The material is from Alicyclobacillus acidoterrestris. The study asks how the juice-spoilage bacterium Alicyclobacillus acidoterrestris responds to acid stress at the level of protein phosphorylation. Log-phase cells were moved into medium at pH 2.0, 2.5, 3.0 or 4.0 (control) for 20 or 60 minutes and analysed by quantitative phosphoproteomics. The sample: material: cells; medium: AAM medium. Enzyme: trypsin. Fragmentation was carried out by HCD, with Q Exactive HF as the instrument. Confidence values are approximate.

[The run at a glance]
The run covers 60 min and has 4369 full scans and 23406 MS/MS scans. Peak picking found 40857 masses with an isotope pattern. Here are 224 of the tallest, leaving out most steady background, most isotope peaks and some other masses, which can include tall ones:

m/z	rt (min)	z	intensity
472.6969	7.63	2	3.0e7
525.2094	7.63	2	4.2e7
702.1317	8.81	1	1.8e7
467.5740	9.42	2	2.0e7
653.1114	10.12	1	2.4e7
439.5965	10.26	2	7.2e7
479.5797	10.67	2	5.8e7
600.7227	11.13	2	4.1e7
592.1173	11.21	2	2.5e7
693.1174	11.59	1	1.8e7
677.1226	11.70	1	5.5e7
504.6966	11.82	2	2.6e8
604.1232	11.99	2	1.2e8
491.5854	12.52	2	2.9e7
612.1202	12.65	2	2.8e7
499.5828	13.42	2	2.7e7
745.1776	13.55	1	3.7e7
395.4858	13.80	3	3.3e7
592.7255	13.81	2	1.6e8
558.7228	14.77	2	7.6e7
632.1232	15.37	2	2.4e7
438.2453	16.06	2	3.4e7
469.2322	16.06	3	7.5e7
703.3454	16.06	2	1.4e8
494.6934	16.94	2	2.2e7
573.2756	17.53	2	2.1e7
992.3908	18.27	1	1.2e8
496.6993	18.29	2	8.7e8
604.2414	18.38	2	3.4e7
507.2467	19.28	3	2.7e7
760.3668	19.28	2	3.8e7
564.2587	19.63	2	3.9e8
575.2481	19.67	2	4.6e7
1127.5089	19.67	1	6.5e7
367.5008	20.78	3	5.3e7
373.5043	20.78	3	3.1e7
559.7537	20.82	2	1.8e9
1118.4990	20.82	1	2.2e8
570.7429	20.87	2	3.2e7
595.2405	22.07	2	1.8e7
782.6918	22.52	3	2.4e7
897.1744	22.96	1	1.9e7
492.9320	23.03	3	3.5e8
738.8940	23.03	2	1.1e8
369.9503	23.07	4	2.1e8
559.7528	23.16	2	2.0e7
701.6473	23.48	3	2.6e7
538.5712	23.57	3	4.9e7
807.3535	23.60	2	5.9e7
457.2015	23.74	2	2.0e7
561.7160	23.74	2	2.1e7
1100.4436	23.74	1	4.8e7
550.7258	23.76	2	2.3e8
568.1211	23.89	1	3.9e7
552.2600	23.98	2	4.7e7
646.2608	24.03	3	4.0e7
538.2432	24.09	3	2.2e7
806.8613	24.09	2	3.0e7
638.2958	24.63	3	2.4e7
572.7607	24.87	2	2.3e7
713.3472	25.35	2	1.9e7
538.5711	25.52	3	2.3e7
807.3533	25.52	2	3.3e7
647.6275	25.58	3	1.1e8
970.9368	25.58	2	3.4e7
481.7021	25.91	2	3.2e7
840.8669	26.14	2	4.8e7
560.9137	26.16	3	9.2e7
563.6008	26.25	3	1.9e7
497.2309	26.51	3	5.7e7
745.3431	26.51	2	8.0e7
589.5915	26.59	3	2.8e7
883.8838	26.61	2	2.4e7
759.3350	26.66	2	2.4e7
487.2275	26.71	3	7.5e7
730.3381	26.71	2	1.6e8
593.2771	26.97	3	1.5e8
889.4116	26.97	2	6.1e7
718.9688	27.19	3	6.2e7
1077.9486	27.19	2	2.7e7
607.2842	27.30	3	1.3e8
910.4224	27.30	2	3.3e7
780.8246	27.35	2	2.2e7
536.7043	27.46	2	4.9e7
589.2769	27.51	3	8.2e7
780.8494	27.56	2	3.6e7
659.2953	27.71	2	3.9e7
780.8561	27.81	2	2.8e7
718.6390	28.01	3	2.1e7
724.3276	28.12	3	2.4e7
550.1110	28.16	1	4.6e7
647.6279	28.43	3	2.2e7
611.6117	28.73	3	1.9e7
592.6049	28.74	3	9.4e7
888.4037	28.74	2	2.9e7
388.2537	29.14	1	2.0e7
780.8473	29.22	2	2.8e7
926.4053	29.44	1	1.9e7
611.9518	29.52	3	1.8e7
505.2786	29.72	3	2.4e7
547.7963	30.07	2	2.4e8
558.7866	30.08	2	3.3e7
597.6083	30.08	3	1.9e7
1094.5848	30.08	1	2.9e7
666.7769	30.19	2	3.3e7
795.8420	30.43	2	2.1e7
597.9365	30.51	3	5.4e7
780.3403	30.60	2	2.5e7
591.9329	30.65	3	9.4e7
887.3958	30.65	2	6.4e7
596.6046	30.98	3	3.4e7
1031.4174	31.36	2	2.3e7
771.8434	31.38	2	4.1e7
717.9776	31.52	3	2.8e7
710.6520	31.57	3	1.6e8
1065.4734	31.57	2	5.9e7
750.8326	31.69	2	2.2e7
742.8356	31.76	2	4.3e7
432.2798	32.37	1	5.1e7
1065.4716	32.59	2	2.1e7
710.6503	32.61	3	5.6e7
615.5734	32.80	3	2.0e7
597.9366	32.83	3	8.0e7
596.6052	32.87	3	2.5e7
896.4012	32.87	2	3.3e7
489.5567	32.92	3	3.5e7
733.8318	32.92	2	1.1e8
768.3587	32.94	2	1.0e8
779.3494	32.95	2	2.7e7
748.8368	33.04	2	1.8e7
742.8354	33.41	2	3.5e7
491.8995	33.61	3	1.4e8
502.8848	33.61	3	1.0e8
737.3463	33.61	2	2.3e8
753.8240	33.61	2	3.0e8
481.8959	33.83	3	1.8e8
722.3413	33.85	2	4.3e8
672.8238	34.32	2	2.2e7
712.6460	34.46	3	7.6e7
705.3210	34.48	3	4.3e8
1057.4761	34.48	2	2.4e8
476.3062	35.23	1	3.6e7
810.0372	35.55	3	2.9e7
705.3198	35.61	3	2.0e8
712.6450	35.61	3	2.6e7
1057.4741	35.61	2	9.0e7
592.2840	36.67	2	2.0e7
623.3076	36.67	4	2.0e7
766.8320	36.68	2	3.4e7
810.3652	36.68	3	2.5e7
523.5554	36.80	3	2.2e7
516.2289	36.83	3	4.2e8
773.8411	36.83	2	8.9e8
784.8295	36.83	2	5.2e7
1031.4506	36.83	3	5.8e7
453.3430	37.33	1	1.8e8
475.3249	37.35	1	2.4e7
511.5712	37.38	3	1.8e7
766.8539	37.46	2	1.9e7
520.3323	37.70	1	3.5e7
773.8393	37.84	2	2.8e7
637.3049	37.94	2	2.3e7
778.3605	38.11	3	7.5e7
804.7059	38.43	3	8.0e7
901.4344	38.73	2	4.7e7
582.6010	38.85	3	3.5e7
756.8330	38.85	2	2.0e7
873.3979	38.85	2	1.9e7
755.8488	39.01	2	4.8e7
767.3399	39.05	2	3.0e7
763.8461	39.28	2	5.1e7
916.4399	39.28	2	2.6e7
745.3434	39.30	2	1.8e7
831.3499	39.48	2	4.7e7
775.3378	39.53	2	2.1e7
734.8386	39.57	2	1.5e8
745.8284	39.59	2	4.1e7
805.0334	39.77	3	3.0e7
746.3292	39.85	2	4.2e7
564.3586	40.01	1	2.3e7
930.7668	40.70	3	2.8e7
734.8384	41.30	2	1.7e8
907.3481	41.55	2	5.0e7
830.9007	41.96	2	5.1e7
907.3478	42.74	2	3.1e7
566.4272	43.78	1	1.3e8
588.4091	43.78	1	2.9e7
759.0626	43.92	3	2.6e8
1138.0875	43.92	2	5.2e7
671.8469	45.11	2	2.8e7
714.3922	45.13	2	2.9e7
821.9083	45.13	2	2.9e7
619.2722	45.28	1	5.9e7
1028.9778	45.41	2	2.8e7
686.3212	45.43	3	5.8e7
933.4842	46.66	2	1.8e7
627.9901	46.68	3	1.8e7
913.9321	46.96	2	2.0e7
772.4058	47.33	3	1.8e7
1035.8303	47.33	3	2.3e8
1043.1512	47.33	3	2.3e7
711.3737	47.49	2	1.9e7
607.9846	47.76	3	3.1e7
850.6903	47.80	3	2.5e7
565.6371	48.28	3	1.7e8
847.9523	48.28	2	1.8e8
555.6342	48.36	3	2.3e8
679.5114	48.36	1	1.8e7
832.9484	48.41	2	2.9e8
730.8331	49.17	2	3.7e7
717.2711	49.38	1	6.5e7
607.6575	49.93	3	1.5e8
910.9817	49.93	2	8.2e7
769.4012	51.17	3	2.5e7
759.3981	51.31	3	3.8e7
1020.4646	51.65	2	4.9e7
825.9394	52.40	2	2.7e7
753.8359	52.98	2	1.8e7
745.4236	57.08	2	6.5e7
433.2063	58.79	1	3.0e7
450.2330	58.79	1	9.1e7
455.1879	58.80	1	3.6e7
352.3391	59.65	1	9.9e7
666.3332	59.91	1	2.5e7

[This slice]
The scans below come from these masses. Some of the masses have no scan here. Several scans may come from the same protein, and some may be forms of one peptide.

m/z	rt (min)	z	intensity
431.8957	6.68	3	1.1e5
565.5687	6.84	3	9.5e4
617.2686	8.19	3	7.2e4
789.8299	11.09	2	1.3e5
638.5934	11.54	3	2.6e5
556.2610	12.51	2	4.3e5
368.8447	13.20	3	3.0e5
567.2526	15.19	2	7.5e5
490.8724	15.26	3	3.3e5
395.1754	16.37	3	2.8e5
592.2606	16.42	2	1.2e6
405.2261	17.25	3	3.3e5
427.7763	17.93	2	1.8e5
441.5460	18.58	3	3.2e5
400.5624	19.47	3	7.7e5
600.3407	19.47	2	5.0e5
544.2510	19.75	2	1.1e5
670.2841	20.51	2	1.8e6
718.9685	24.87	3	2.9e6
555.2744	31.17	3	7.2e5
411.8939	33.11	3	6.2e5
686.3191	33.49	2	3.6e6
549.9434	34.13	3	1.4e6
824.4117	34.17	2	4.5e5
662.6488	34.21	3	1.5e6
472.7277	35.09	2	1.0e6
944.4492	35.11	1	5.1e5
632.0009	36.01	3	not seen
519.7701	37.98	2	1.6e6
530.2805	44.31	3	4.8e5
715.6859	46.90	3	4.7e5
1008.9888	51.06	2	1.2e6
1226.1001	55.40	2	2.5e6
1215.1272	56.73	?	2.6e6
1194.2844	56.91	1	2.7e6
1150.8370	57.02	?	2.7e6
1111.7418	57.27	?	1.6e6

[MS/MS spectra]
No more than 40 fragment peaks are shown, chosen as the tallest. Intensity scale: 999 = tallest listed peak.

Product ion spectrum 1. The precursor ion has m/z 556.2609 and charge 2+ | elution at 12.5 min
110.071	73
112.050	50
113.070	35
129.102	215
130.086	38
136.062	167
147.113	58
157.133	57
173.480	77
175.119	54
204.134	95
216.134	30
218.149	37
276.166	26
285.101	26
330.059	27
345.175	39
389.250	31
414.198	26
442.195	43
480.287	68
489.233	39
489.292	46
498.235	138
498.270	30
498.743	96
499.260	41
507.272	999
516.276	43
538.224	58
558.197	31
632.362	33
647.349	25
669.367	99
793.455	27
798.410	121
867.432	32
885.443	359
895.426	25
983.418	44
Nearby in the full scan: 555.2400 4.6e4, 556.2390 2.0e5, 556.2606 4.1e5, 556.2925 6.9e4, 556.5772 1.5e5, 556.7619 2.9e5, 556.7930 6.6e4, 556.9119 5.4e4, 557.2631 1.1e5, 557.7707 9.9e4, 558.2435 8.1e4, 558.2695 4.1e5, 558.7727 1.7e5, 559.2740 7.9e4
What each peak is: y1+ = 175.119; y2+ = 276.166; y3+ = 389.250; y8+ = 983.418; b2+ = 216.134; b3+ = 345.175; y6-H3PO4+ = 669.367; y7-H3PO4+ = 798.410; y8-H3PO4+ = 885.443; b4-NH3+ = 442.195; parent-H3PO4++ = 507.272
Sequence: KSENPS(ph)ITR (confidence 99%)
Source protein: ATP-dependent Clp protease ATP-binding subunit ClpX (clpX, T0C7U9)

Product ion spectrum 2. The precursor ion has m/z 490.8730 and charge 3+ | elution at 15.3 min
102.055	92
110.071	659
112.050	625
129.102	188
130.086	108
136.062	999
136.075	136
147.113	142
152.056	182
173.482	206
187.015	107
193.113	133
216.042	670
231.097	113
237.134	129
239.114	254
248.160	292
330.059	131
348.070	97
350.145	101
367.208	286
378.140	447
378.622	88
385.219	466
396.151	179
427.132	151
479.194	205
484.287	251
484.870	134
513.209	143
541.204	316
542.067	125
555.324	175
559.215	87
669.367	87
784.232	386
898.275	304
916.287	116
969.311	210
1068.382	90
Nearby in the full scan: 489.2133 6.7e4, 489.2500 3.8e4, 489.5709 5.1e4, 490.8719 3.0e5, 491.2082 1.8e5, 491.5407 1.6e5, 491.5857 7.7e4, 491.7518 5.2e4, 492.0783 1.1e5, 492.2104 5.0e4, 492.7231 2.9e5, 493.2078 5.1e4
What each peak is: y1+ = 147.113; y2+ = 248.160; y3+ = 385.219; y3++ = 193.113; y4+ = 484.287; y5+ = 555.324; y6+ = 669.367; b3+ = 396.151; b4+ = 559.215; b6+ = 916.287; y1-H2O+ = 129.102; y1-NH3+ = 130.086; y3-H2O+ = 367.208; b3-H2O+ = 378.140; b4-H2O+ = 541.204; b5-H2O+ = 784.232; b6-H2O+ = 898.275; b7-H2O+ = 969.311; b8-H2O+ = 1068.382; a1+ = 102.055; a2+ = 231.097; parent-H2O+++ = 484.870; int. VH = 237.134; int. HT = 239.114; imm(H) = 110.071; imm(Y) = 136.075; imm(Y(ph)) = 216.042
Sequence: EEHYY(ph)NAVHTK (confidence 95%)
Source protein: NAD-dependent epimerase/dehydratase family protein (K1I37_09425, T0C5U6)

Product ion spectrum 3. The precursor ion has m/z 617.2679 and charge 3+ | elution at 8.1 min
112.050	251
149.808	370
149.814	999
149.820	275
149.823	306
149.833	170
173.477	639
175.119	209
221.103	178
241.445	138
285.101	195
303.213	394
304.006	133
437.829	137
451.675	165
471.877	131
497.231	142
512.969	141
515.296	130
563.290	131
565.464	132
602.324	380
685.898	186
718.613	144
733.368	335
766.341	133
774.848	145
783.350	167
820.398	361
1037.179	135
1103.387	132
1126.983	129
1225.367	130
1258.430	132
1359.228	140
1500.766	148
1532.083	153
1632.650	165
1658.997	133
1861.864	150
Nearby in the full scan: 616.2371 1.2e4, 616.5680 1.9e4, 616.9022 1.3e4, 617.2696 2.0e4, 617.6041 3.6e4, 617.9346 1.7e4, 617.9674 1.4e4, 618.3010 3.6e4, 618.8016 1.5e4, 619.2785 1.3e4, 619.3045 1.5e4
What each peak is: y1+ = 175.119; y2+ = 303.213; y4+ = 515.296; y5+ = 602.324; y6+ = 733.368; y7+ = 820.398; y15++ = 783.350; b2+ = 285.101; b9++ = 451.675; b2-CH4SO+ = 221.103
Sequence: M(ox)HTNSGSGNQSMSPDKR (confidence 98%)
Source protein: DUF1934 domain-containing protein (K1I37_02710, T0CJC6)

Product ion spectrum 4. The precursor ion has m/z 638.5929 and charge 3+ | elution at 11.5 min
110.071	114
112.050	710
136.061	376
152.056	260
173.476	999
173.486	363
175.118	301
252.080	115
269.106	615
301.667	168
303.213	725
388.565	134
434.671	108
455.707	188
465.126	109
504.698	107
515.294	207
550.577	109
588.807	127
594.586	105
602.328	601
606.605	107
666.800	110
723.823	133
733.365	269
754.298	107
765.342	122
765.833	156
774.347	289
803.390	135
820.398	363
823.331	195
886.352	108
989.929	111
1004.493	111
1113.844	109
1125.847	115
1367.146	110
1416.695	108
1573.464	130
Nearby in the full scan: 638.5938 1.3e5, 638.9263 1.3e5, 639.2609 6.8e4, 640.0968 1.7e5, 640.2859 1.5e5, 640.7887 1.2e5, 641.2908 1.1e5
Relative to scan 3, this peptide measures about 63.97 Da heavier. The peaks in common include scan 3's y1+, y2+, y4+, y5+, y6+ and y7+.
What each peak is: y1+ = 175.118; y2+ = 303.213; y4+ = 515.294; y5+ = 602.328; y5++ = 301.667; y6+ = 733.365; y7+ = 820.398; y15++ = 823.331; b2+ = 269.106; y13-H3PO4++ = 666.800; y14-H3PO4++ = 723.823; y15-H3PO4++ = 774.347; b8-H3PO4+ = 754.298; b9-H3PO4++ = 434.671; imm(H) = 110.071
Sequence: MHTNS(ph)GSGNQSMSPDKR (confidence 55%) or MHTNSGS(ph)GNQSMSPDKR (confidence 40%)
The doubt is over which residue is modified.
Source protein: DUF1934 domain-containing protein (K1I37_02710, T0CJC6)

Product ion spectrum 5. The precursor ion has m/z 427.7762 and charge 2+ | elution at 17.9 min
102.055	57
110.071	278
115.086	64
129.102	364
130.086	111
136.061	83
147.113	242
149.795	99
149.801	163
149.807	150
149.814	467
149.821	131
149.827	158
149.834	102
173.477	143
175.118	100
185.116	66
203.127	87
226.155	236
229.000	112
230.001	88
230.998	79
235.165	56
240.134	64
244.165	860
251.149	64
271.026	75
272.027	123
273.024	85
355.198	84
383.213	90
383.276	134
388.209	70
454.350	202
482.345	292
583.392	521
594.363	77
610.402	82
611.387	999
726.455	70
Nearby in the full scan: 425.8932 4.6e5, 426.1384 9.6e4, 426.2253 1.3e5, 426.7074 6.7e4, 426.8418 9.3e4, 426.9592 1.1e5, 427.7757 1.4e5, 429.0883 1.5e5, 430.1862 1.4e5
What each peak is: y1+ = 147.113; y2+ = 244.165; b3+ = 383.276; b4+ = 482.345; b5+ = 611.387; y1-H2O+ = 129.102; y1-NH3+ = 130.086; y2-H2O+ = 226.155; y3-H2O+ = 355.198; b5-NH3+ = 594.363; a4+ = 454.350; a5+ = 583.392; imm(E) = 102.055
Sequence: RILVEPK (confidence 95%)
Source protein: ATP-dependent Clp protease ATP-binding subunit ClpX (clpX, T0C7U9)

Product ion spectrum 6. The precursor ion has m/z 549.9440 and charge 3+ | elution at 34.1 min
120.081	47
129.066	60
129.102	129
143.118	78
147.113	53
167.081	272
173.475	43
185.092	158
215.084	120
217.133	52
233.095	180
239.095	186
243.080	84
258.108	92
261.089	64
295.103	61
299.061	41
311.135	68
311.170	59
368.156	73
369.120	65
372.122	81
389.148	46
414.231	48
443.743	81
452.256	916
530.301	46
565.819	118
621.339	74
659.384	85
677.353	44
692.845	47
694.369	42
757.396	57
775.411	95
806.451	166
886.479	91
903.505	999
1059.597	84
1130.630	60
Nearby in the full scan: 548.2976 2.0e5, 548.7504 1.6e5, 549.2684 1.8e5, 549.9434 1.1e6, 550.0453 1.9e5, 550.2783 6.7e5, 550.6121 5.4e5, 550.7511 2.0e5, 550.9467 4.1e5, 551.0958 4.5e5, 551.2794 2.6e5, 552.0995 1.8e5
What each peak is: y1+ = 147.113; y5+ = 659.384; y6+ = 806.451; y7+ = 903.505; y7++ = 452.256; y9+ = 1059.597; y9++ = 530.301; y10+ = 1130.630; y10++ = 565.819; y12++ = 694.369; b2+ = 261.089; y1-H2O+ = 129.102; y7-NH3+ = 886.479; y7-NH3++ = 443.743; y11-NH3++ = 621.339; b2-H2O+ = 243.080; b3-H2O+ = 372.122; a2+ = 233.095; int. AG = 129.066; int. EQ = 258.108; int. MEQ = 389.148; int. PFERLN = 757.396; imm(F) = 120.081
Sequence: EMEQAGVPFERLNK (confidence 99%)
Source protein: MBL fold metallo-hydrolase (K1I37_03415, T0CRV2)

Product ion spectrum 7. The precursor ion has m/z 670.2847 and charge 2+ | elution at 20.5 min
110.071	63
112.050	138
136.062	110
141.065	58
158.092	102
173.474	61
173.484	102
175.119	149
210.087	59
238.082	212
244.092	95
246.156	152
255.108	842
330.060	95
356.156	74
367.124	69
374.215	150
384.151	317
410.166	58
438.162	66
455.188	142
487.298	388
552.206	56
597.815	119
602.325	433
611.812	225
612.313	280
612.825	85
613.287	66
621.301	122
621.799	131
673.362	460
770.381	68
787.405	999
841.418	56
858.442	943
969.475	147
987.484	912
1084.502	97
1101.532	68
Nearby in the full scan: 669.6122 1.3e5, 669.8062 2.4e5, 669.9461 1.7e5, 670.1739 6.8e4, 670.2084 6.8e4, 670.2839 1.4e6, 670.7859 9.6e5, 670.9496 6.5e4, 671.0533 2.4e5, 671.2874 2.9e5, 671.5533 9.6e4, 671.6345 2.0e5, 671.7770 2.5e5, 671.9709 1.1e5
What each peak is: y1+ = 175.119; y2+ = 246.156; y3+ = 374.215; y4+ = 487.298; y5+ = 602.325; y6+ = 673.362; y7+ = 787.405; y8+ = 858.442; y9+ = 987.484; y10+ = 1101.532; y1-NH3+ = 158.092; y7-NH3+ = 770.381; y8-NH3+ = 841.418; y9-H2O+ = 969.475; y10-NH3+ = 1084.502; b2-H3PO4+ = 141.065; b3-H3PO4+ = 255.108; b4-H3PO4+ = 384.151; b5-H3PO4+ = 455.188; parent-H3PO4++ = 621.301; int. NE = 244.092; parent-H3PO4++ 13C = 621.799
Sequence: S(ph)ANEANADLQAR (confidence 99%)
Source protein: 3-phosphoshikimate 1-carboxyvinyltransferase (aroA, T0CUL3)

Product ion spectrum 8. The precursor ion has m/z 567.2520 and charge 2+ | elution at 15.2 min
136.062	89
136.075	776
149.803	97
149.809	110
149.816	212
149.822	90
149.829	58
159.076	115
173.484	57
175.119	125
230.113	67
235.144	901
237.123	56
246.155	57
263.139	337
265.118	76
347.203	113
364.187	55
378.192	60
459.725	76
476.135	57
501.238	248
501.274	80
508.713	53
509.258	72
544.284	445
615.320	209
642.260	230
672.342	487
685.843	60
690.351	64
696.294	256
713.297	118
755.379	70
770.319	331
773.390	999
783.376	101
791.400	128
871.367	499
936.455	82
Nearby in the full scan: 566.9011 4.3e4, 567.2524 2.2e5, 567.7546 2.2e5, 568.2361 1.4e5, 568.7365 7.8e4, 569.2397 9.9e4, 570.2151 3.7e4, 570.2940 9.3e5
What each peak is: y1+ = 175.119; y2+ = 246.155; y3+ = 347.203; y6+ = 642.260; y7+ = 713.297; y8+ = 770.319; y9+ = 871.367; b2+ = 263.139; b3+ = 364.187; y6-H3PO4+ = 544.284; y7-H3PO4+ = 615.320; y8-H3PO4+ = 672.342; y9-H3PO4+ = 773.390; y10-H3PO4+ = 936.455; y10-H2O++ = 508.713; a2+ = 235.144; int. TG = 159.076; int. TGA = 230.113; int. YT-CO = 237.123; int. YT = 265.118; imm(Y) = 136.075
Sequence: VYTGAGGT(ph)TAR (confidence 90%) or VYTGAGGTT(ph)AR (confidence 10%)
The doubt is over which residue is modified.
Source protein: 3-phosphoshikimate 1-carboxyvinyltransferase (aroA, T0CUL3)

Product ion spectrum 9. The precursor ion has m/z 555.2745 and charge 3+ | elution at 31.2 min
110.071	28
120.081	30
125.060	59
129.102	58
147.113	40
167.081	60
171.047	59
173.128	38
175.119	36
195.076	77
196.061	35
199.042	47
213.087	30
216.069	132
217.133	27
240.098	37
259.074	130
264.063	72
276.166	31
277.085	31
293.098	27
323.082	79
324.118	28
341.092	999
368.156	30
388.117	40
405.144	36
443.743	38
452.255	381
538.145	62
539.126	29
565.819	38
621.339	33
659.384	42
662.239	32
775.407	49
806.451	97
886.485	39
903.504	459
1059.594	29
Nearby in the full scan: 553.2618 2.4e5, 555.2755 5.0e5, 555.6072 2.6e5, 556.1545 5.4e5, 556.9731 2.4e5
Against scan 6, this peptide measures about 15.99 Da heavier. Shared peaks include scan 6's y1+, y5+, y6+, y7+, y7++, y9+ and y10++. Moved by the same mass: scan 6's b2+ to 277.085.
What each peak is: y1+ = 147.113; y5+ = 659.384; y6+ = 806.451; y7+ = 903.504; y7++ = 452.255; y9+ = 1059.594; y10++ = 565.819; b2+ = 277.085; b6+ = 662.239; y1-H2O+ = 129.102; y7-NH3+ = 886.485; y7-NH3++ = 443.743; y11-NH3++ = 621.339; b2-CH4SO+ = 213.087; b2-H2O+ = 259.074; b3-H2O+ = 388.117; int. M(ox)EQ = 405.144; imm(F) = 120.081
Sequence: EM(ox)EQAGVPFERLNK (confidence 99%)
Source protein: MBL fold metallo-hydrolase (K1I37_03415, T0CRV2)

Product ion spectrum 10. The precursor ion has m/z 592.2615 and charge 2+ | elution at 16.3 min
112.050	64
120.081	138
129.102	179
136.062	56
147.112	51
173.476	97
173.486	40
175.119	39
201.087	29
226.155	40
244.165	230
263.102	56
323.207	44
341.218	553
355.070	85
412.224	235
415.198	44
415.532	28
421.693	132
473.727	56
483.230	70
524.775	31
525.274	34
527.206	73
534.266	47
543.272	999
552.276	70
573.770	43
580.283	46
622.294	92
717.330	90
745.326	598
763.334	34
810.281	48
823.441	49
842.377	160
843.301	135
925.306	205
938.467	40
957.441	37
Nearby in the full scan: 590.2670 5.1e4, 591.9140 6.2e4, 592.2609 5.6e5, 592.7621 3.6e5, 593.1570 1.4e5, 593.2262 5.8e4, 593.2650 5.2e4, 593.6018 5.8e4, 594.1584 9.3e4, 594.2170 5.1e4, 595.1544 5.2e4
What each peak is: y1+ = 147.112; y2+ = 244.165; y3+ = 341.218; b2+ = 263.102; b7+ = 843.301; y1-H2O+ = 129.102; y2-H2O+ = 226.155; y3-H2O+ = 323.207; y8-H3PO4+ = 823.441; y8-H3PO4++ = 412.224; y9-H3PO4+ = 938.467; b7-H3PO4+ = 745.326; b8-H3PO4+ = 842.377; b8-H3PO4++ = 421.693; parent-H3PO4++ = 543.272; imm(F) = 120.081
Sequence: FDAS(ph)RGEPPK (confidence 95%)
Source protein: MBL fold metallo-hydrolase (K1I37_03415, T0CRV2)

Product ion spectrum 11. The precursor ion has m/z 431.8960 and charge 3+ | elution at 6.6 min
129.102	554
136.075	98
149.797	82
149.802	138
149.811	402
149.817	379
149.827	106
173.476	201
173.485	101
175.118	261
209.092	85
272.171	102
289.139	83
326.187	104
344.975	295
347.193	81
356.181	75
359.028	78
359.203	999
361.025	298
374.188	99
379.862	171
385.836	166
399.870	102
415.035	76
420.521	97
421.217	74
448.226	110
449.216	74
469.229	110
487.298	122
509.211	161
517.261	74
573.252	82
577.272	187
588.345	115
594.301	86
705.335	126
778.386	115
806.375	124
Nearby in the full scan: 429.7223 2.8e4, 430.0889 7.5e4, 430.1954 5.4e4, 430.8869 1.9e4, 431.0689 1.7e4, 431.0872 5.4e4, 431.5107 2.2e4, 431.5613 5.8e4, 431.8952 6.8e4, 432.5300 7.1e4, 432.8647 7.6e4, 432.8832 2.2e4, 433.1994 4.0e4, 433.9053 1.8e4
What each peak is: y1+ = 175.118; y3+ = 359.203; y4+ = 487.298; y5+ = 588.345; b3+ = 449.216; b4+ = 577.272; b4++ = 289.139; b5+ = 705.335; b6+ = 806.375; a3+ = 421.217; a6+ = 778.386; imm(Y) = 136.075
Sequence: YREQQTKPSR with an M+1 precursor (confidence 99%)
Source protein: Cell shape-determining protein MreB (mreB, T0BYW8)

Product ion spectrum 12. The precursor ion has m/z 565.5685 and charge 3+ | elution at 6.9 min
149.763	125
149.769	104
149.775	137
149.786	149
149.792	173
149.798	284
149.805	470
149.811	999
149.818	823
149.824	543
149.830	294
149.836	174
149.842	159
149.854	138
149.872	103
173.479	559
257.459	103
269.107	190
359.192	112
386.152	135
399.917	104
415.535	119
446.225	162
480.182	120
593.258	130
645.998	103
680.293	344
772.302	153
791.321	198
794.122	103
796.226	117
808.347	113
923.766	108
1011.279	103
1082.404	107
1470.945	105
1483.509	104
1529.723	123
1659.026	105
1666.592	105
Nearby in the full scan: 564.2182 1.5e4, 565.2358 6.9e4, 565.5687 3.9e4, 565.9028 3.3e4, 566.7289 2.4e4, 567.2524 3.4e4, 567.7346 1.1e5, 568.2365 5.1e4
What each peak is: y3+ = 359.192; y4+ = 446.225; y5+ = 593.258; y6+ = 680.293; y7+ = 808.347; b2+ = 269.107; b8+ = 772.302; y7-NH3+ = 791.321
Sequence: MHTNSGSGNQSM(ox)SPDK with an M+1 precursor (confidence 90%)
Source protein: DUF1934 domain-containing protein (K1I37_02710, T0CJC6)

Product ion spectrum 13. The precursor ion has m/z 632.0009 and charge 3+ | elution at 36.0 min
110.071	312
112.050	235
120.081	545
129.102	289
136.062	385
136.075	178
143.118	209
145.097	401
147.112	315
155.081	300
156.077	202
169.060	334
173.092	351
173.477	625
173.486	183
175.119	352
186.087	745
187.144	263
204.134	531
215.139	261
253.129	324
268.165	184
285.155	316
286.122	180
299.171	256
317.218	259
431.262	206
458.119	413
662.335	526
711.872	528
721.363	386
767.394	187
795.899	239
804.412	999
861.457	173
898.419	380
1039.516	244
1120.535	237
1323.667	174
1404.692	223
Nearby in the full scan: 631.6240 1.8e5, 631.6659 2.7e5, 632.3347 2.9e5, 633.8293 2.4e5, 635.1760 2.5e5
What each peak is: y1+ = 147.112; y2+ = 204.134; y3+ = 317.218; y4+ = 431.262; y9+ = 1039.516; y12+ = 1323.667; y12++ = 662.335; y13++ = 711.872; y15++ = 804.412; b2+ = 173.092; y1-H2O+ = 129.102; y14-NH3++ = 767.394; y15-NH3++ = 795.899; b2-H2O+ = 155.081; b3-H2O+ = 268.165; a2+ = 145.097; int. GQ = 186.087; int. TI-CO = 187.144; int. TI = 215.139; int. GQV = 285.155; int. IGQ = 299.171; imm(H) = 110.071
Sequence: ATIGQVGNLDHENINIGK with an M+1 precursor (confidence 99%)
Source protein: Large ribosomal subunit protein uL2 (rplB, T0BZT5)

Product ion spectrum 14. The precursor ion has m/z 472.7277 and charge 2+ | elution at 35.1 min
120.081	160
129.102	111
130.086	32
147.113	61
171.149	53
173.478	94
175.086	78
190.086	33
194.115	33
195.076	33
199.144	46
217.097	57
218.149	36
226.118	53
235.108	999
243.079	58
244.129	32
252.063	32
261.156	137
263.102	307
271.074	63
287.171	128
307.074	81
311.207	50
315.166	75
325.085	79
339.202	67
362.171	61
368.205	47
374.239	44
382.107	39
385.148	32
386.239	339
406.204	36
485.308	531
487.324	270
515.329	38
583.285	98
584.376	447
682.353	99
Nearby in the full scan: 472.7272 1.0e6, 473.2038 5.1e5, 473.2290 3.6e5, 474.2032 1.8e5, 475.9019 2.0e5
What each peak is: y1+ = 147.113; y2+ = 218.149; y3+ = 385.148; y5+ = 583.285; y6+ = 682.353; b2+ = 263.102; b3+ = 362.171; y1-H2O+ = 129.102; y1-NH3+ = 130.086; y3-H3PO4+ = 287.171; y4-H3PO4+ = 386.239; y5-H3PO4+ = 485.308; y6-H3PO4+ = 584.376; a2+ = 235.108; int. VV-CO = 171.149; int. VV = 199.144; imm(F) = 120.081
Sequence: DFVVVS(ph)AK (confidence 99%)
Source protein: ATP-dependent RNA helicase CshA (K1I37_06765, T0D134)

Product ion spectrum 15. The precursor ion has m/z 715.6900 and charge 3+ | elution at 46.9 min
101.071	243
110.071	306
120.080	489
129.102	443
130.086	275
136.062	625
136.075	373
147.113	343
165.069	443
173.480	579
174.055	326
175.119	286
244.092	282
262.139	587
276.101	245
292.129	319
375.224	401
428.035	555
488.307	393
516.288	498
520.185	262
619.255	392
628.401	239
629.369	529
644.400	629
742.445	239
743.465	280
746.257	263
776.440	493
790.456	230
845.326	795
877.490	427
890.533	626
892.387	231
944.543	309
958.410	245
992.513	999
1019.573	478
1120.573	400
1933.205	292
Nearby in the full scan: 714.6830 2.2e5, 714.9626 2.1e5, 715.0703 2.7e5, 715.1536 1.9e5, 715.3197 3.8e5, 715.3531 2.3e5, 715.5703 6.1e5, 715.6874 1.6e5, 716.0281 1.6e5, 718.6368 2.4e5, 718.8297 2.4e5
What each peak is: y1+ = 147.113; y6+ = 628.401; y7+ = 742.445; y9+ = 944.543; b6+ = 746.257; b7+ = 845.326; b8+ = 958.410; y1-H2O+ = 129.102; y1-NH3+ = 130.086; imm(Y) = 136.075
Sequence: KAY(ph)DMGVLSGVTTNPSLIAK (confidence 90%)
Source protein: Fructose-6-phosphate aldolase (fsa, T0DT74)

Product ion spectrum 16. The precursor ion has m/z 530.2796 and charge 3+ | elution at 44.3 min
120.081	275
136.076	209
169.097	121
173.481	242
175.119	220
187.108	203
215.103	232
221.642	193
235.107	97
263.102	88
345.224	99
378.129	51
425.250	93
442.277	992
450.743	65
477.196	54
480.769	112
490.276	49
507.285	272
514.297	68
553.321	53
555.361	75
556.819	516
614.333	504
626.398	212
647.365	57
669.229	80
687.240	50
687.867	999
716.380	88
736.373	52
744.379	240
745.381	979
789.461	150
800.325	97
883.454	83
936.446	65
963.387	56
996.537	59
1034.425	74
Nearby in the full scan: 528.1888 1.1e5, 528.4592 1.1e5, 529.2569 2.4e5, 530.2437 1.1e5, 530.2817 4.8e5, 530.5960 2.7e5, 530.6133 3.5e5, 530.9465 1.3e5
What each peak is: y1+ = 175.119; y6+ = 744.379; y7++ = 450.743; y8++ = 507.285; y9++ = 556.819; y10++ = 614.333; y11++ = 687.867; y12++ = 745.381; b2+ = 215.103; b4+ = 477.196; y7-NH3+ = 883.454; y8-NH3+ = 996.537; y12-H2O++ = 736.373; a2+ = 187.108; int. DF-CO = 235.107; int. DF = 263.102; int. DFD = 378.129; imm(F) = 120.081
Sequence: VDFDVIRPNATWR (confidence 99%)
Source protein: NAD-dependent epimerase/dehydratase family protein (K1I37_09425, T0C5U6)

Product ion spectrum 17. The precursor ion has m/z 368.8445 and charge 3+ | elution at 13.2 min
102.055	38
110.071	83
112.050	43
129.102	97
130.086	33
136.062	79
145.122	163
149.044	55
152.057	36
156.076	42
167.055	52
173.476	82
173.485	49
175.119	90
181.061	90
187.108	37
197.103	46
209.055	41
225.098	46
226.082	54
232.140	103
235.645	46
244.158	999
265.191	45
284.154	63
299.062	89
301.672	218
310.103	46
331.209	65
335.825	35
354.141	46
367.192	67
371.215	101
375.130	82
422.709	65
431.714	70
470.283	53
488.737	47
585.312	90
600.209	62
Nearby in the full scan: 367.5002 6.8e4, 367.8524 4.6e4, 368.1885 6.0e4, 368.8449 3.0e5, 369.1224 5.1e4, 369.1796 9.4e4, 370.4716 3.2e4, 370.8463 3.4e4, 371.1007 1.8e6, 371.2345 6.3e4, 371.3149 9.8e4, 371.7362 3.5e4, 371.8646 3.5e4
What each peak is: y1+ = 175.119; y2+ = 232.140; y4++ = 244.158; y5++ = 301.672; y6++ = 367.192; y7++ = 431.714; y8++ = 488.737; y3-NH3+ = 371.215; y4-NH3+ = 470.283; y4-NH3++ = 235.645; y5-NH3+ = 585.312; y7-H2O++ = 422.709; b2-H2O+ = 225.098; b2-NH3+ = 226.082; b3-H2O+ = 354.141; b5-H2O+ = 600.209; int. NEM = 375.130; imm(E) = 102.055
Sequence: QNEMDVRGR (confidence 99%)
Source protein: Cell shape-determining protein MreB (mreB, T0BYW8)

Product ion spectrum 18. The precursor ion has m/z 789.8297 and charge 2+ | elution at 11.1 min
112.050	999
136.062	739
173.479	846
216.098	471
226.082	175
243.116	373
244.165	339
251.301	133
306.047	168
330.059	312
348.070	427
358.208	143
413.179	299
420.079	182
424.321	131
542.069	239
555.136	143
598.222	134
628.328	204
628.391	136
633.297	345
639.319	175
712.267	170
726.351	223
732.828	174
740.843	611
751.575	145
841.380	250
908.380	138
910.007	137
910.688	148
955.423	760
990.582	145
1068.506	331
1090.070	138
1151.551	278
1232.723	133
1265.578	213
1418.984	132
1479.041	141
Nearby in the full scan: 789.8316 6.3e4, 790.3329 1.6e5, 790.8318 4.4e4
What each peak is: y2+ = 244.165; y3+ = 358.208; y6+ = 639.319; y7+ = 726.351; y8+ = 841.380; y9+ = 955.423; y10+ = 1068.506; b2+ = 216.098; y11-H3PO4+ = 1151.551; y12-H3PO4+ = 1265.578; y12-H3PO4++ = 633.297; b4-H3PO4+ = 413.179; parent-H3PO4++ = 740.843
Sequence: SQNT(ph)LNDSSGHNPK (confidence 99%)
Source protein: DoxX family protein (K1I37_12860, T0BYD4)

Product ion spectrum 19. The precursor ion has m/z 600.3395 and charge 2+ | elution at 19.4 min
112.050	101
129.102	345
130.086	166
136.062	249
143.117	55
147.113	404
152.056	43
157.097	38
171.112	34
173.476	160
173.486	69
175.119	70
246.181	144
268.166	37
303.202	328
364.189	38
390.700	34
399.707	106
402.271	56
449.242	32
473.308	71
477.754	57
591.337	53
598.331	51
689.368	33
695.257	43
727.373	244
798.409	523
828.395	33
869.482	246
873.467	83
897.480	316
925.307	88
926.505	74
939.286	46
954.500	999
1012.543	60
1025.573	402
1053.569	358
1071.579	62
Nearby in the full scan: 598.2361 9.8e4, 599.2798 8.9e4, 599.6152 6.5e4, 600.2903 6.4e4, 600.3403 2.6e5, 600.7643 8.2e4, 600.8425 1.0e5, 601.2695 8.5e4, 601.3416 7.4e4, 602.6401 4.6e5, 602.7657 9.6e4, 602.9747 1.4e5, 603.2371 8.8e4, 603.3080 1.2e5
What each peak is: y1+ = 147.113; y2+ = 246.181; y3+ = 303.202; y4+ = 402.271; y5+ = 473.308; y9+ = 873.467; b2+ = 171.112; b6+ = 598.331; b7+ = 727.373; b7++ = 364.189; b8+ = 798.409; b8++ = 399.707; b9+ = 897.480; b9++ = 449.242; b10+ = 954.500; b10++ = 477.754; b11+ = 1053.569; y1-H2O+ = 129.102; y1-NH3+ = 130.086; y10-NH3+ = 1012.543; b8-H2O++ = 390.700; a2+ = 143.117; a9+ = 869.482; a10+ = 926.505; a11+ = 1025.573; parent-H2O++ = 591.337; int. VG = 157.097
Sequence: AVREAAEAVGVK (confidence 99%)
Source protein: Cell shape-determining protein MreB (mreB, T0BYW8)

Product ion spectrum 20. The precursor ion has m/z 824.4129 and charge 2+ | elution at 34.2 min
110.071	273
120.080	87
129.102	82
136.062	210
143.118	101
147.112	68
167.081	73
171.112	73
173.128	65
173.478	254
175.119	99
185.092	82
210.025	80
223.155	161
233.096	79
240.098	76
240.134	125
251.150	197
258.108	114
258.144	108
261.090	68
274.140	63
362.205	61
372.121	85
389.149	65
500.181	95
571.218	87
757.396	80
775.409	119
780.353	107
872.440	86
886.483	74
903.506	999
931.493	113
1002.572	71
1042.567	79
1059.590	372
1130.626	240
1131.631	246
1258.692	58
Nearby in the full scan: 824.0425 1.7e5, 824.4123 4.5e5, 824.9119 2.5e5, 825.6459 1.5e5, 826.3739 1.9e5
Same neutral mass as scan 6, in a different charge state and at about the same time. Shared peaks include scan 6's b2+, y1+, y7+, y9+ and y10+.
What each peak is: y1+ = 147.112; y7+ = 903.506; y8+ = 1002.572; y9+ = 1059.590; y10+ = 1130.626; y11+ = 1258.692; b2+ = 261.090; y1-H2O+ = 129.102; y7-NH3+ = 886.483; y9-NH3+ = 1042.567; b3-H2O+ = 372.121; b4-H2O+ = 500.181; b5-H2O+ = 571.218; a2+ = 233.096; int. EQ-H2O = 240.098; int. EQ = 258.108; int. MEQ = 389.149; int. PFERLN = 757.396; imm(F) = 120.080; y10+ 13C = 1131.631
Sequence: EMEQAGVPFERLNK (confidence 99%)
Source protein: MBL fold metallo-hydrolase (K1I37_03415, T0CRV2)

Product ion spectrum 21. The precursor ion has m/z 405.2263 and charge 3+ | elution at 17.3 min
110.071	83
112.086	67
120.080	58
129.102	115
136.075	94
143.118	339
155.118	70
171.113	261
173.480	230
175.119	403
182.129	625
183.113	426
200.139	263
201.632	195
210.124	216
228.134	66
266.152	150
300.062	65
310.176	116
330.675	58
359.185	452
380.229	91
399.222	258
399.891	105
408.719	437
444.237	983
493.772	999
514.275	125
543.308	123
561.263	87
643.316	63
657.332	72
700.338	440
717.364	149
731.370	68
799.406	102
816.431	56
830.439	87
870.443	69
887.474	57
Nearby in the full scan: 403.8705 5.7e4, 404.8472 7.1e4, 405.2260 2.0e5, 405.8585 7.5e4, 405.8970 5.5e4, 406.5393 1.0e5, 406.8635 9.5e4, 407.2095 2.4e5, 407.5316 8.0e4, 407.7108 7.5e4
What each peak is: y1+ = 175.119; y3++ = 201.632; y4++ = 266.152; y5++ = 330.675; y6+ = 717.364; y6++ = 359.185; y7+ = 816.431; y7++ = 408.719; y8+ = 887.474; y8++ = 444.237; y9++ = 493.772; y10++ = 543.308; b2+ = 228.134; y4-NH3+ = 514.275; y5-NH3+ = 643.316; y6-NH3+ = 700.338; y7-NH3+ = 799.406; y8-NH3+ = 870.443; b2-H2O+ = 210.124; b3-NH3+ = 310.176; b4-H2O+ = 380.229; a2+ = 200.139; parent-H2O+++ = 399.222; int. VA-CO = 143.118; int. VA = 171.113; imm(R-NH3) = 112.086
Sequence: QVVAVGEEARR (confidence 99%)
Source protein: Cell shape-determining protein MreB (mreB, T0BYW8)

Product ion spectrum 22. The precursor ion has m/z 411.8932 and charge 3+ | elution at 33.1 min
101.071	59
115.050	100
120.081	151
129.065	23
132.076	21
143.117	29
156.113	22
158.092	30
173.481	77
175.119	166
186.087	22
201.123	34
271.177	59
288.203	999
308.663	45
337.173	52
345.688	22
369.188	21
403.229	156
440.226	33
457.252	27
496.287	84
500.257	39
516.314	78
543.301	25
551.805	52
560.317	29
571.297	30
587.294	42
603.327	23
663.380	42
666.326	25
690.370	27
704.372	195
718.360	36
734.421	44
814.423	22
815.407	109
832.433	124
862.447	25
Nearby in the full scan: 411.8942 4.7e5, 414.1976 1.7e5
What each peak is: y1+ = 175.119; y2+ = 288.203; y3+ = 403.229; y4+ = 516.314; y5+ = 663.380; y6+ = 734.421; y8++ = 496.287; y9++ = 560.317; b2+ = 115.050; b5+ = 500.257; b6+ = 571.297; b7+ = 718.360; y1-NH3+ = 158.092; y2-NH3+ = 271.177; y9-NH3++ = 551.805; b8-NH3+ = 814.423; a6+ = 543.301; a7+ = 690.370; int. GQ = 186.087; int. QTRA = 457.252; imm(Q) = 101.071; imm(F) = 120.081
Sequence: GGQTRAFLDIR (confidence 99%)
Source protein: NAD-dependent epimerase/dehydratase family protein (K1I37_09425, T0C5U6)

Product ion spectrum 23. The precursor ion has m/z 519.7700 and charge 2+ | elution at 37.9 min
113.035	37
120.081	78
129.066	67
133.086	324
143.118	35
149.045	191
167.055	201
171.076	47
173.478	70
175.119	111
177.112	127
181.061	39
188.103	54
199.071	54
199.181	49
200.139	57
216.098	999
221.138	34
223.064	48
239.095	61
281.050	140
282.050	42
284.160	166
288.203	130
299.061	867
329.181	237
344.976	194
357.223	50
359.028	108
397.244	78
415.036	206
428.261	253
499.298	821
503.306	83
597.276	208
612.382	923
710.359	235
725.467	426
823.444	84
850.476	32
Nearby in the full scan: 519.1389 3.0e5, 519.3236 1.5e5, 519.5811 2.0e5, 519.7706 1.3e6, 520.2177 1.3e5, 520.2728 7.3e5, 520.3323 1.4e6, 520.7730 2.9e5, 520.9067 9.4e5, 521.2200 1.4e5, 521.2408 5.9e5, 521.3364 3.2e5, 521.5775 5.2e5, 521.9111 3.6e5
What each peak is: y1+ = 175.119; y2+ = 288.203; y5+ = 597.276; y6+ = 710.359; y7+ = 823.444; b2+ = 216.098; b3+ = 329.181; y3-H3PO4+ = 357.223; y4-H3PO4+ = 428.261; y5-H3PO4+ = 499.298; y6-H3PO4+ = 612.382; y7-H3PO4+ = 725.467; b2-NH3+ = 199.071; a2+ = 188.103
Sequence: TNILAAS(ph)IR (confidence 99%)
Source protein: Fructose-6-phosphate aldolase (fsa, T0DT74)

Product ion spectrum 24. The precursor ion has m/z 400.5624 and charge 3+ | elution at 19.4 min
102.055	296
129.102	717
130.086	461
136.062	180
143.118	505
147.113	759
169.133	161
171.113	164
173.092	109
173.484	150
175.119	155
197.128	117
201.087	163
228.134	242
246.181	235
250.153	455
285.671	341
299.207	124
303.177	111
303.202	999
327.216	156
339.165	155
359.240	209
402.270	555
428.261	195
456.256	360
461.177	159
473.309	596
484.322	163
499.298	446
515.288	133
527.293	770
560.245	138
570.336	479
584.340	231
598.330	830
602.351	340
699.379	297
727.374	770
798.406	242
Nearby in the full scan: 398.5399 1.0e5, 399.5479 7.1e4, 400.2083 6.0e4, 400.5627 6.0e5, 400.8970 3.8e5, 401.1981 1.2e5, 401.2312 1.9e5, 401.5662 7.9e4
Same neutral mass as scan 19, in a different charge state and at about the same time. The peaks in common include scan 19's b6+, b7+, b8+, y1+, y2+, y3+, y4+ and y5+.
What each peak is: y1+ = 147.113; y2+ = 246.181; y3+ = 303.202; y4+ = 402.270; y5+ = 473.309; y6+ = 602.351; y10++ = 515.288; b2+ = 171.113; b3+ = 327.216; b4+ = 456.256; b5+ = 527.293; b6+ = 598.330; b7+ = 727.374; b8+ = 798.406; y1-H2O+ = 129.102; y1-NH3+ = 130.086; y6-H2O+ = 584.340; a2+ = 143.118; a4+ = 428.261; a5+ = 499.298; a6+ = 570.336; a7+ = 699.379; int. EA-CO = 173.092; int. EA = 201.087; int. AVG = 228.134; imm(E) = 102.055
Sequence: AVREAAEAVGVK (confidence 99%)
Source protein: Cell shape-determining protein MreB (mreB, T0BYW8)

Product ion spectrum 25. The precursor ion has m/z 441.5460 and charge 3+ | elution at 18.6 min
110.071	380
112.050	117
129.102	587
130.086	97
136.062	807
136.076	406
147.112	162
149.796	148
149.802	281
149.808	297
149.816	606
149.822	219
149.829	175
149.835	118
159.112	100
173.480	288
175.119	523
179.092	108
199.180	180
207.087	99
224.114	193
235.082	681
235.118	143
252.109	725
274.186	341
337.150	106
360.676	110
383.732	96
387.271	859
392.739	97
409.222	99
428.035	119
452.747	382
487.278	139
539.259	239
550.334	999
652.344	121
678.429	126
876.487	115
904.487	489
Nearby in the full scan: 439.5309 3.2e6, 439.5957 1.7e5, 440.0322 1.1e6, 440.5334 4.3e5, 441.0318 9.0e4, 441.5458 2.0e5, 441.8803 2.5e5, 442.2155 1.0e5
What each peak is: y1+ = 175.119; y2+ = 274.186; y3+ = 387.271; y4+ = 550.334; y5+ = 678.429; b2+ = 252.109; y7-H3PO4+ = 876.487; y8-H3PO4++ = 487.278; b2-NH3+ = 235.082; a2+ = 224.114; int. HP = 235.118; imm(H) = 110.071; imm(Y) = 136.076
Sequence: NHPT(ph)DKYIVR (confidence 99%)
Source protein: Large ribosomal subunit protein uL2 (rplB, T0BZT5)

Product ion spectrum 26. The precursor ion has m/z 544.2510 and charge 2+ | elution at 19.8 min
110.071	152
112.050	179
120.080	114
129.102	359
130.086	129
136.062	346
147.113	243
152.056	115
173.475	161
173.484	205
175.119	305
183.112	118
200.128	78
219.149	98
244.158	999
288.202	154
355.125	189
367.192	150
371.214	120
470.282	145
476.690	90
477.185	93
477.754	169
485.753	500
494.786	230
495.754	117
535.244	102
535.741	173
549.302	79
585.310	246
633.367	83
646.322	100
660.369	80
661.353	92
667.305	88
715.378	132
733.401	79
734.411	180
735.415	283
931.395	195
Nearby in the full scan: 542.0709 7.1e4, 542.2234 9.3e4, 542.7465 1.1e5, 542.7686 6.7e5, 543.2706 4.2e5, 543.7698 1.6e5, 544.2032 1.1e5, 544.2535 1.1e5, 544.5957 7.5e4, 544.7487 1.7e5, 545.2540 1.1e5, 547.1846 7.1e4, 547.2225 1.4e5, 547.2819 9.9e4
Relative to scan 17, the neutral mass is about 17.02 Da lighter. Shared peaks include that scan's y1+, y4++ and y6++.
What each peak is: y1+ = 175.119; y4++ = 244.158; y6++ = 367.192; b3+ = 355.125; y3-NH3+ = 371.214; y4-NH3+ = 470.282; y5-NH3+ = 585.310; y6-H2O+ = 715.378; parent-H2O++ = 535.244; parent-NH3++ = 535.741
Sequence: (pyro)-QNEMDVRGR (confidence 90%)
Source protein: Cell shape-determining protein MreB (mreB, T0BYW8)

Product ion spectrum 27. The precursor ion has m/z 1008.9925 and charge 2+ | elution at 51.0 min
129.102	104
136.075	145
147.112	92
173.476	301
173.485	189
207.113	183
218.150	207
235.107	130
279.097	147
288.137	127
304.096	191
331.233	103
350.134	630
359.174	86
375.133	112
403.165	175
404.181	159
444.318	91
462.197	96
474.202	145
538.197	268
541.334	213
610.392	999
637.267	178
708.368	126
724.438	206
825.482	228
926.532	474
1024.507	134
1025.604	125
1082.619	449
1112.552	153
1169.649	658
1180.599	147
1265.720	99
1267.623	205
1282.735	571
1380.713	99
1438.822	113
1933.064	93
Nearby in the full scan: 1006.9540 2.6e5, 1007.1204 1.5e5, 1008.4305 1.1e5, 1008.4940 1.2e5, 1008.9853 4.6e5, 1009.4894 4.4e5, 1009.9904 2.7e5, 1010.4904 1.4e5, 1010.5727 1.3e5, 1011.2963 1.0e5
What each peak is: y1+ = 147.112; y2+ = 218.150; y3+ = 331.233; y4+ = 444.318; y6+ = 708.368; y9+ = 1024.507; y11+ = 1180.599; y12+ = 1267.623; y13+ = 1380.713; b2+ = 235.107; b3+ = 350.134; b5+ = 538.197; b6+ = 637.267; y1-H2O+ = 129.102; y6-H3PO4+ = 610.392; y7-H3PO4+ = 724.438; y8-H3PO4+ = 825.482; y9-H3PO4+ = 926.532; y10-H3PO4+ = 1025.604; y11-H3PO4+ = 1082.619; y12-H3PO4+ = 1169.649; y13-H3PO4+ = 1282.735; y15-H3PO4+ = 1438.822; a2+ = 207.113; int. YD = 279.097; int. MGV = 288.137; int. DMG = 304.096; int. DMGV = 403.165; imm(Y) = 136.075
Sequence: AYDMGVLSGVTTNPS(ph)LIAK (confidence 99%)
Source protein: Fructose-6-phosphate aldolase (fsa, T0DT74)

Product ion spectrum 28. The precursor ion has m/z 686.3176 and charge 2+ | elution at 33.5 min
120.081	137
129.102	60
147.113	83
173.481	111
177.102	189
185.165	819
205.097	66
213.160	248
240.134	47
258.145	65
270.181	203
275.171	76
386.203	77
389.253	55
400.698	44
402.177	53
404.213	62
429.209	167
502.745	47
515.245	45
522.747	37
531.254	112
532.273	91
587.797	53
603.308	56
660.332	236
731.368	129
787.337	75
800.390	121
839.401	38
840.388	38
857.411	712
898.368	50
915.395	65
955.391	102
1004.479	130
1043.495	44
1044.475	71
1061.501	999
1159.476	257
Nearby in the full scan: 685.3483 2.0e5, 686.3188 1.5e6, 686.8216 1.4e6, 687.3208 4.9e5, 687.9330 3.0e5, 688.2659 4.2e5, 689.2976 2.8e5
What each peak is: y1+ = 147.113; y2+ = 275.171; y3+ = 404.213; y4+ = 532.273; y5+ = 603.308; y6+ = 660.332; y7+ = 731.368; y8+ = 898.368; y9+ = 955.391; y11+ = 1159.476; b2+ = 213.160; b3+ = 270.181; y1-H2O+ = 129.102; y2-NH3+ = 258.145; y3-H2O+ = 386.203; y4-NH3+ = 515.245; y8-H3PO4+ = 800.390; y8-H3PO4++ = 400.698; y9-H3PO4+ = 857.411; y9-H3PO4++ = 429.209; y10-H3PO4+ = 1004.479; y10-H3PO4++ = 502.745; y11-H3PO4+ = 1061.501; y11-H3PO4++ = 531.254; y12-H3PO4++ = 587.797; a2+ = 185.165; int. GF-CO = 177.102; int. GF = 205.097; imm(F) = 120.081
Sequence: VIGFGS(ph)AGAQEQK (confidence 99%)
Source protein: ATP-dependent Clp protease ATP-binding subunit ClpX (clpX, T0C7U9)

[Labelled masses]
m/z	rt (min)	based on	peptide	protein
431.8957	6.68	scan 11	YREQQTKPSR with an M+1 precursor	mreB
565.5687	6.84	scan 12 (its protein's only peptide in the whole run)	MHTNSGSGNQSM(ox)SPDK with an M+1 precursor	DUF1934 domain-containing protein (T0CJC6) (rests on one peptide)
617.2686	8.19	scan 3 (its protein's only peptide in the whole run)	M(ox)HTNSGSGNQSMSPDKR	DUF1934 domain-containing protein (T0CJC6) (rests on one peptide)
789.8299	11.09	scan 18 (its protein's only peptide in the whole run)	SQNT(ph)LNDSSGHNPK	DoxX family protein (T0BYD4) (rests on one peptide)
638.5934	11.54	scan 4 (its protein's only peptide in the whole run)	MHTNS(ph)GSGNQSMSPDKR (site uncertain)	DUF1934 domain-containing protein (T0CJC6) (rests on one peptide)
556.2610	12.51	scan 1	KSENPS(ph)ITR	clpX
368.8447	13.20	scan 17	QNEMDVRGR	mreB
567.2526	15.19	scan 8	VYTGAGGT(ph)TAR (site uncertain)	aroA
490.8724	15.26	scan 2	EEHYY(ph)NAVHTK	NAD-dependent epimerase/dehydratase family protein (T0C5U6)
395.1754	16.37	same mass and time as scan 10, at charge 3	FDAS(ph)RGEPPK	MBL fold metallo-hydrolase (T0CRV2)
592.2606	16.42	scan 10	FDAS(ph)RGEPPK	MBL fold metallo-hydrolase (T0CRV2)
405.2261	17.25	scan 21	QVVAVGEEARR	mreB
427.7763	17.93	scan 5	RILVEPK	clpX
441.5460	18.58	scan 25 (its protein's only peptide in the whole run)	NHPT(ph)DKYIVR	rplB (rests on one peptide)
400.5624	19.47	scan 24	AVREAAEAVGVK	mreB
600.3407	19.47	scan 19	AVREAAEAVGVK	mreB
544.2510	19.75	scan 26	(pyro)-QNEMDVRGR	mreB
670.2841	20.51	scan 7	S(ph)ANEANADLQAR	aroA
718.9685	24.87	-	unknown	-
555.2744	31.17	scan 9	EM(ox)EQAGVPFERLNK	MBL fold metallo-hydrolase (T0CRV2)
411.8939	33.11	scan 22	GGQTRAFLDIR	NAD-dependent epimerase/dehydratase family protein (T0C5U6)
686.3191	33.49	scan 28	VIGFGS(ph)AGAQEQK	clpX
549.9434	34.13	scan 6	EMEQAGVPFERLNK	MBL fold metallo-hydrolase (T0CRV2)
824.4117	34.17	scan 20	EMEQAGVPFERLNK	MBL fold metallo-hydrolase (T0CRV2)
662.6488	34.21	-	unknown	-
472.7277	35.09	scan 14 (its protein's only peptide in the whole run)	DFVVVS(ph)AK	ATP-dependent RNA helicase CshA (T0D134) (rests on one peptide)
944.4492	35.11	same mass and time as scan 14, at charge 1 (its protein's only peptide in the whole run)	DFVVVS(ph)AK	ATP-dependent RNA helicase CshA (T0D134) (rests on one peptide)
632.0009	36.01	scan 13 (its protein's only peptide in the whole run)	ATIGQVGNLDHENINIGK with an M+1 precursor	rplB (rests on one peptide)
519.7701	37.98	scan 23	TNILAAS(ph)IR	fsa
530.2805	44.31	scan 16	VDFDVIRPNATWR	NAD-dependent epimerase/dehydratase family protein (T0C5U6)
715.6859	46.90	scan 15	KAY(ph)DMGVLSGVTTNPSLIAK	fsa
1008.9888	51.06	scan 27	AYDMGVLSGVTTNPS(ph)LIAK	fsa
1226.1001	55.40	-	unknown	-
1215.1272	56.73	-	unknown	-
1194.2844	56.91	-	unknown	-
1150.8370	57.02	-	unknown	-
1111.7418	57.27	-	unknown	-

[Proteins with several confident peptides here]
- Scans 1, 5 and 28: 3 peptides of ATP-dependent Clp protease ATP-binding subunit ClpX (clpX, T0C7U9). These scans cover residues 190-198, 264-276 and 318-324 of its 425 residues.
- Scans 2, 16 and 22: 3 peptides of NAD-dependent epimerase/dehydratase family protein (K1I37_09425, T0C5U6). These scans cover residues 258-268, 330-340 and 370-382 of its 382 residues.
- Scans 3, 4 and 12: 2 peptides of DUF1934 domain-containing protein (K1I37_02710, T0CJC6). These scans cover residues 1-17 of its 150 residues.
- Scans 6, 9, 10 and 20: 2 peptides of MBL fold metallo-hydrolase (K1I37_03415, T0CRV2). These scans cover residues 52-65 and 111-120 of its 229 residues.
- Scans 7 and 8: 2 peptides of 3-phosphoshikimate 1-carboxyvinyltransferase (aroA, T0CUL3). These scans cover residues 2-13 and 108-118 of its 451 residues.
- Scans 11, 17, 19, 21, 24 and 26: 4 peptides of Cell shape-determining protein MreB (mreB, T0BYW8). These scans cover residues 40-50, 113-124, 219-227 and 329-338 of its 344 residues.
- Scans 13 and 25: 2 peptides of Large ribosomal subunit protein uL2 (rplB, T0BZT5). These scans cover residues 190-207 and 263-272 of its 276 residues.
- Scans 15, 23 and 27: 3 peptides of Fructose-6-phosphate aldolase (fsa, T0DT74). These scans cover residues 15-34 and 162-170 of its 221 residues.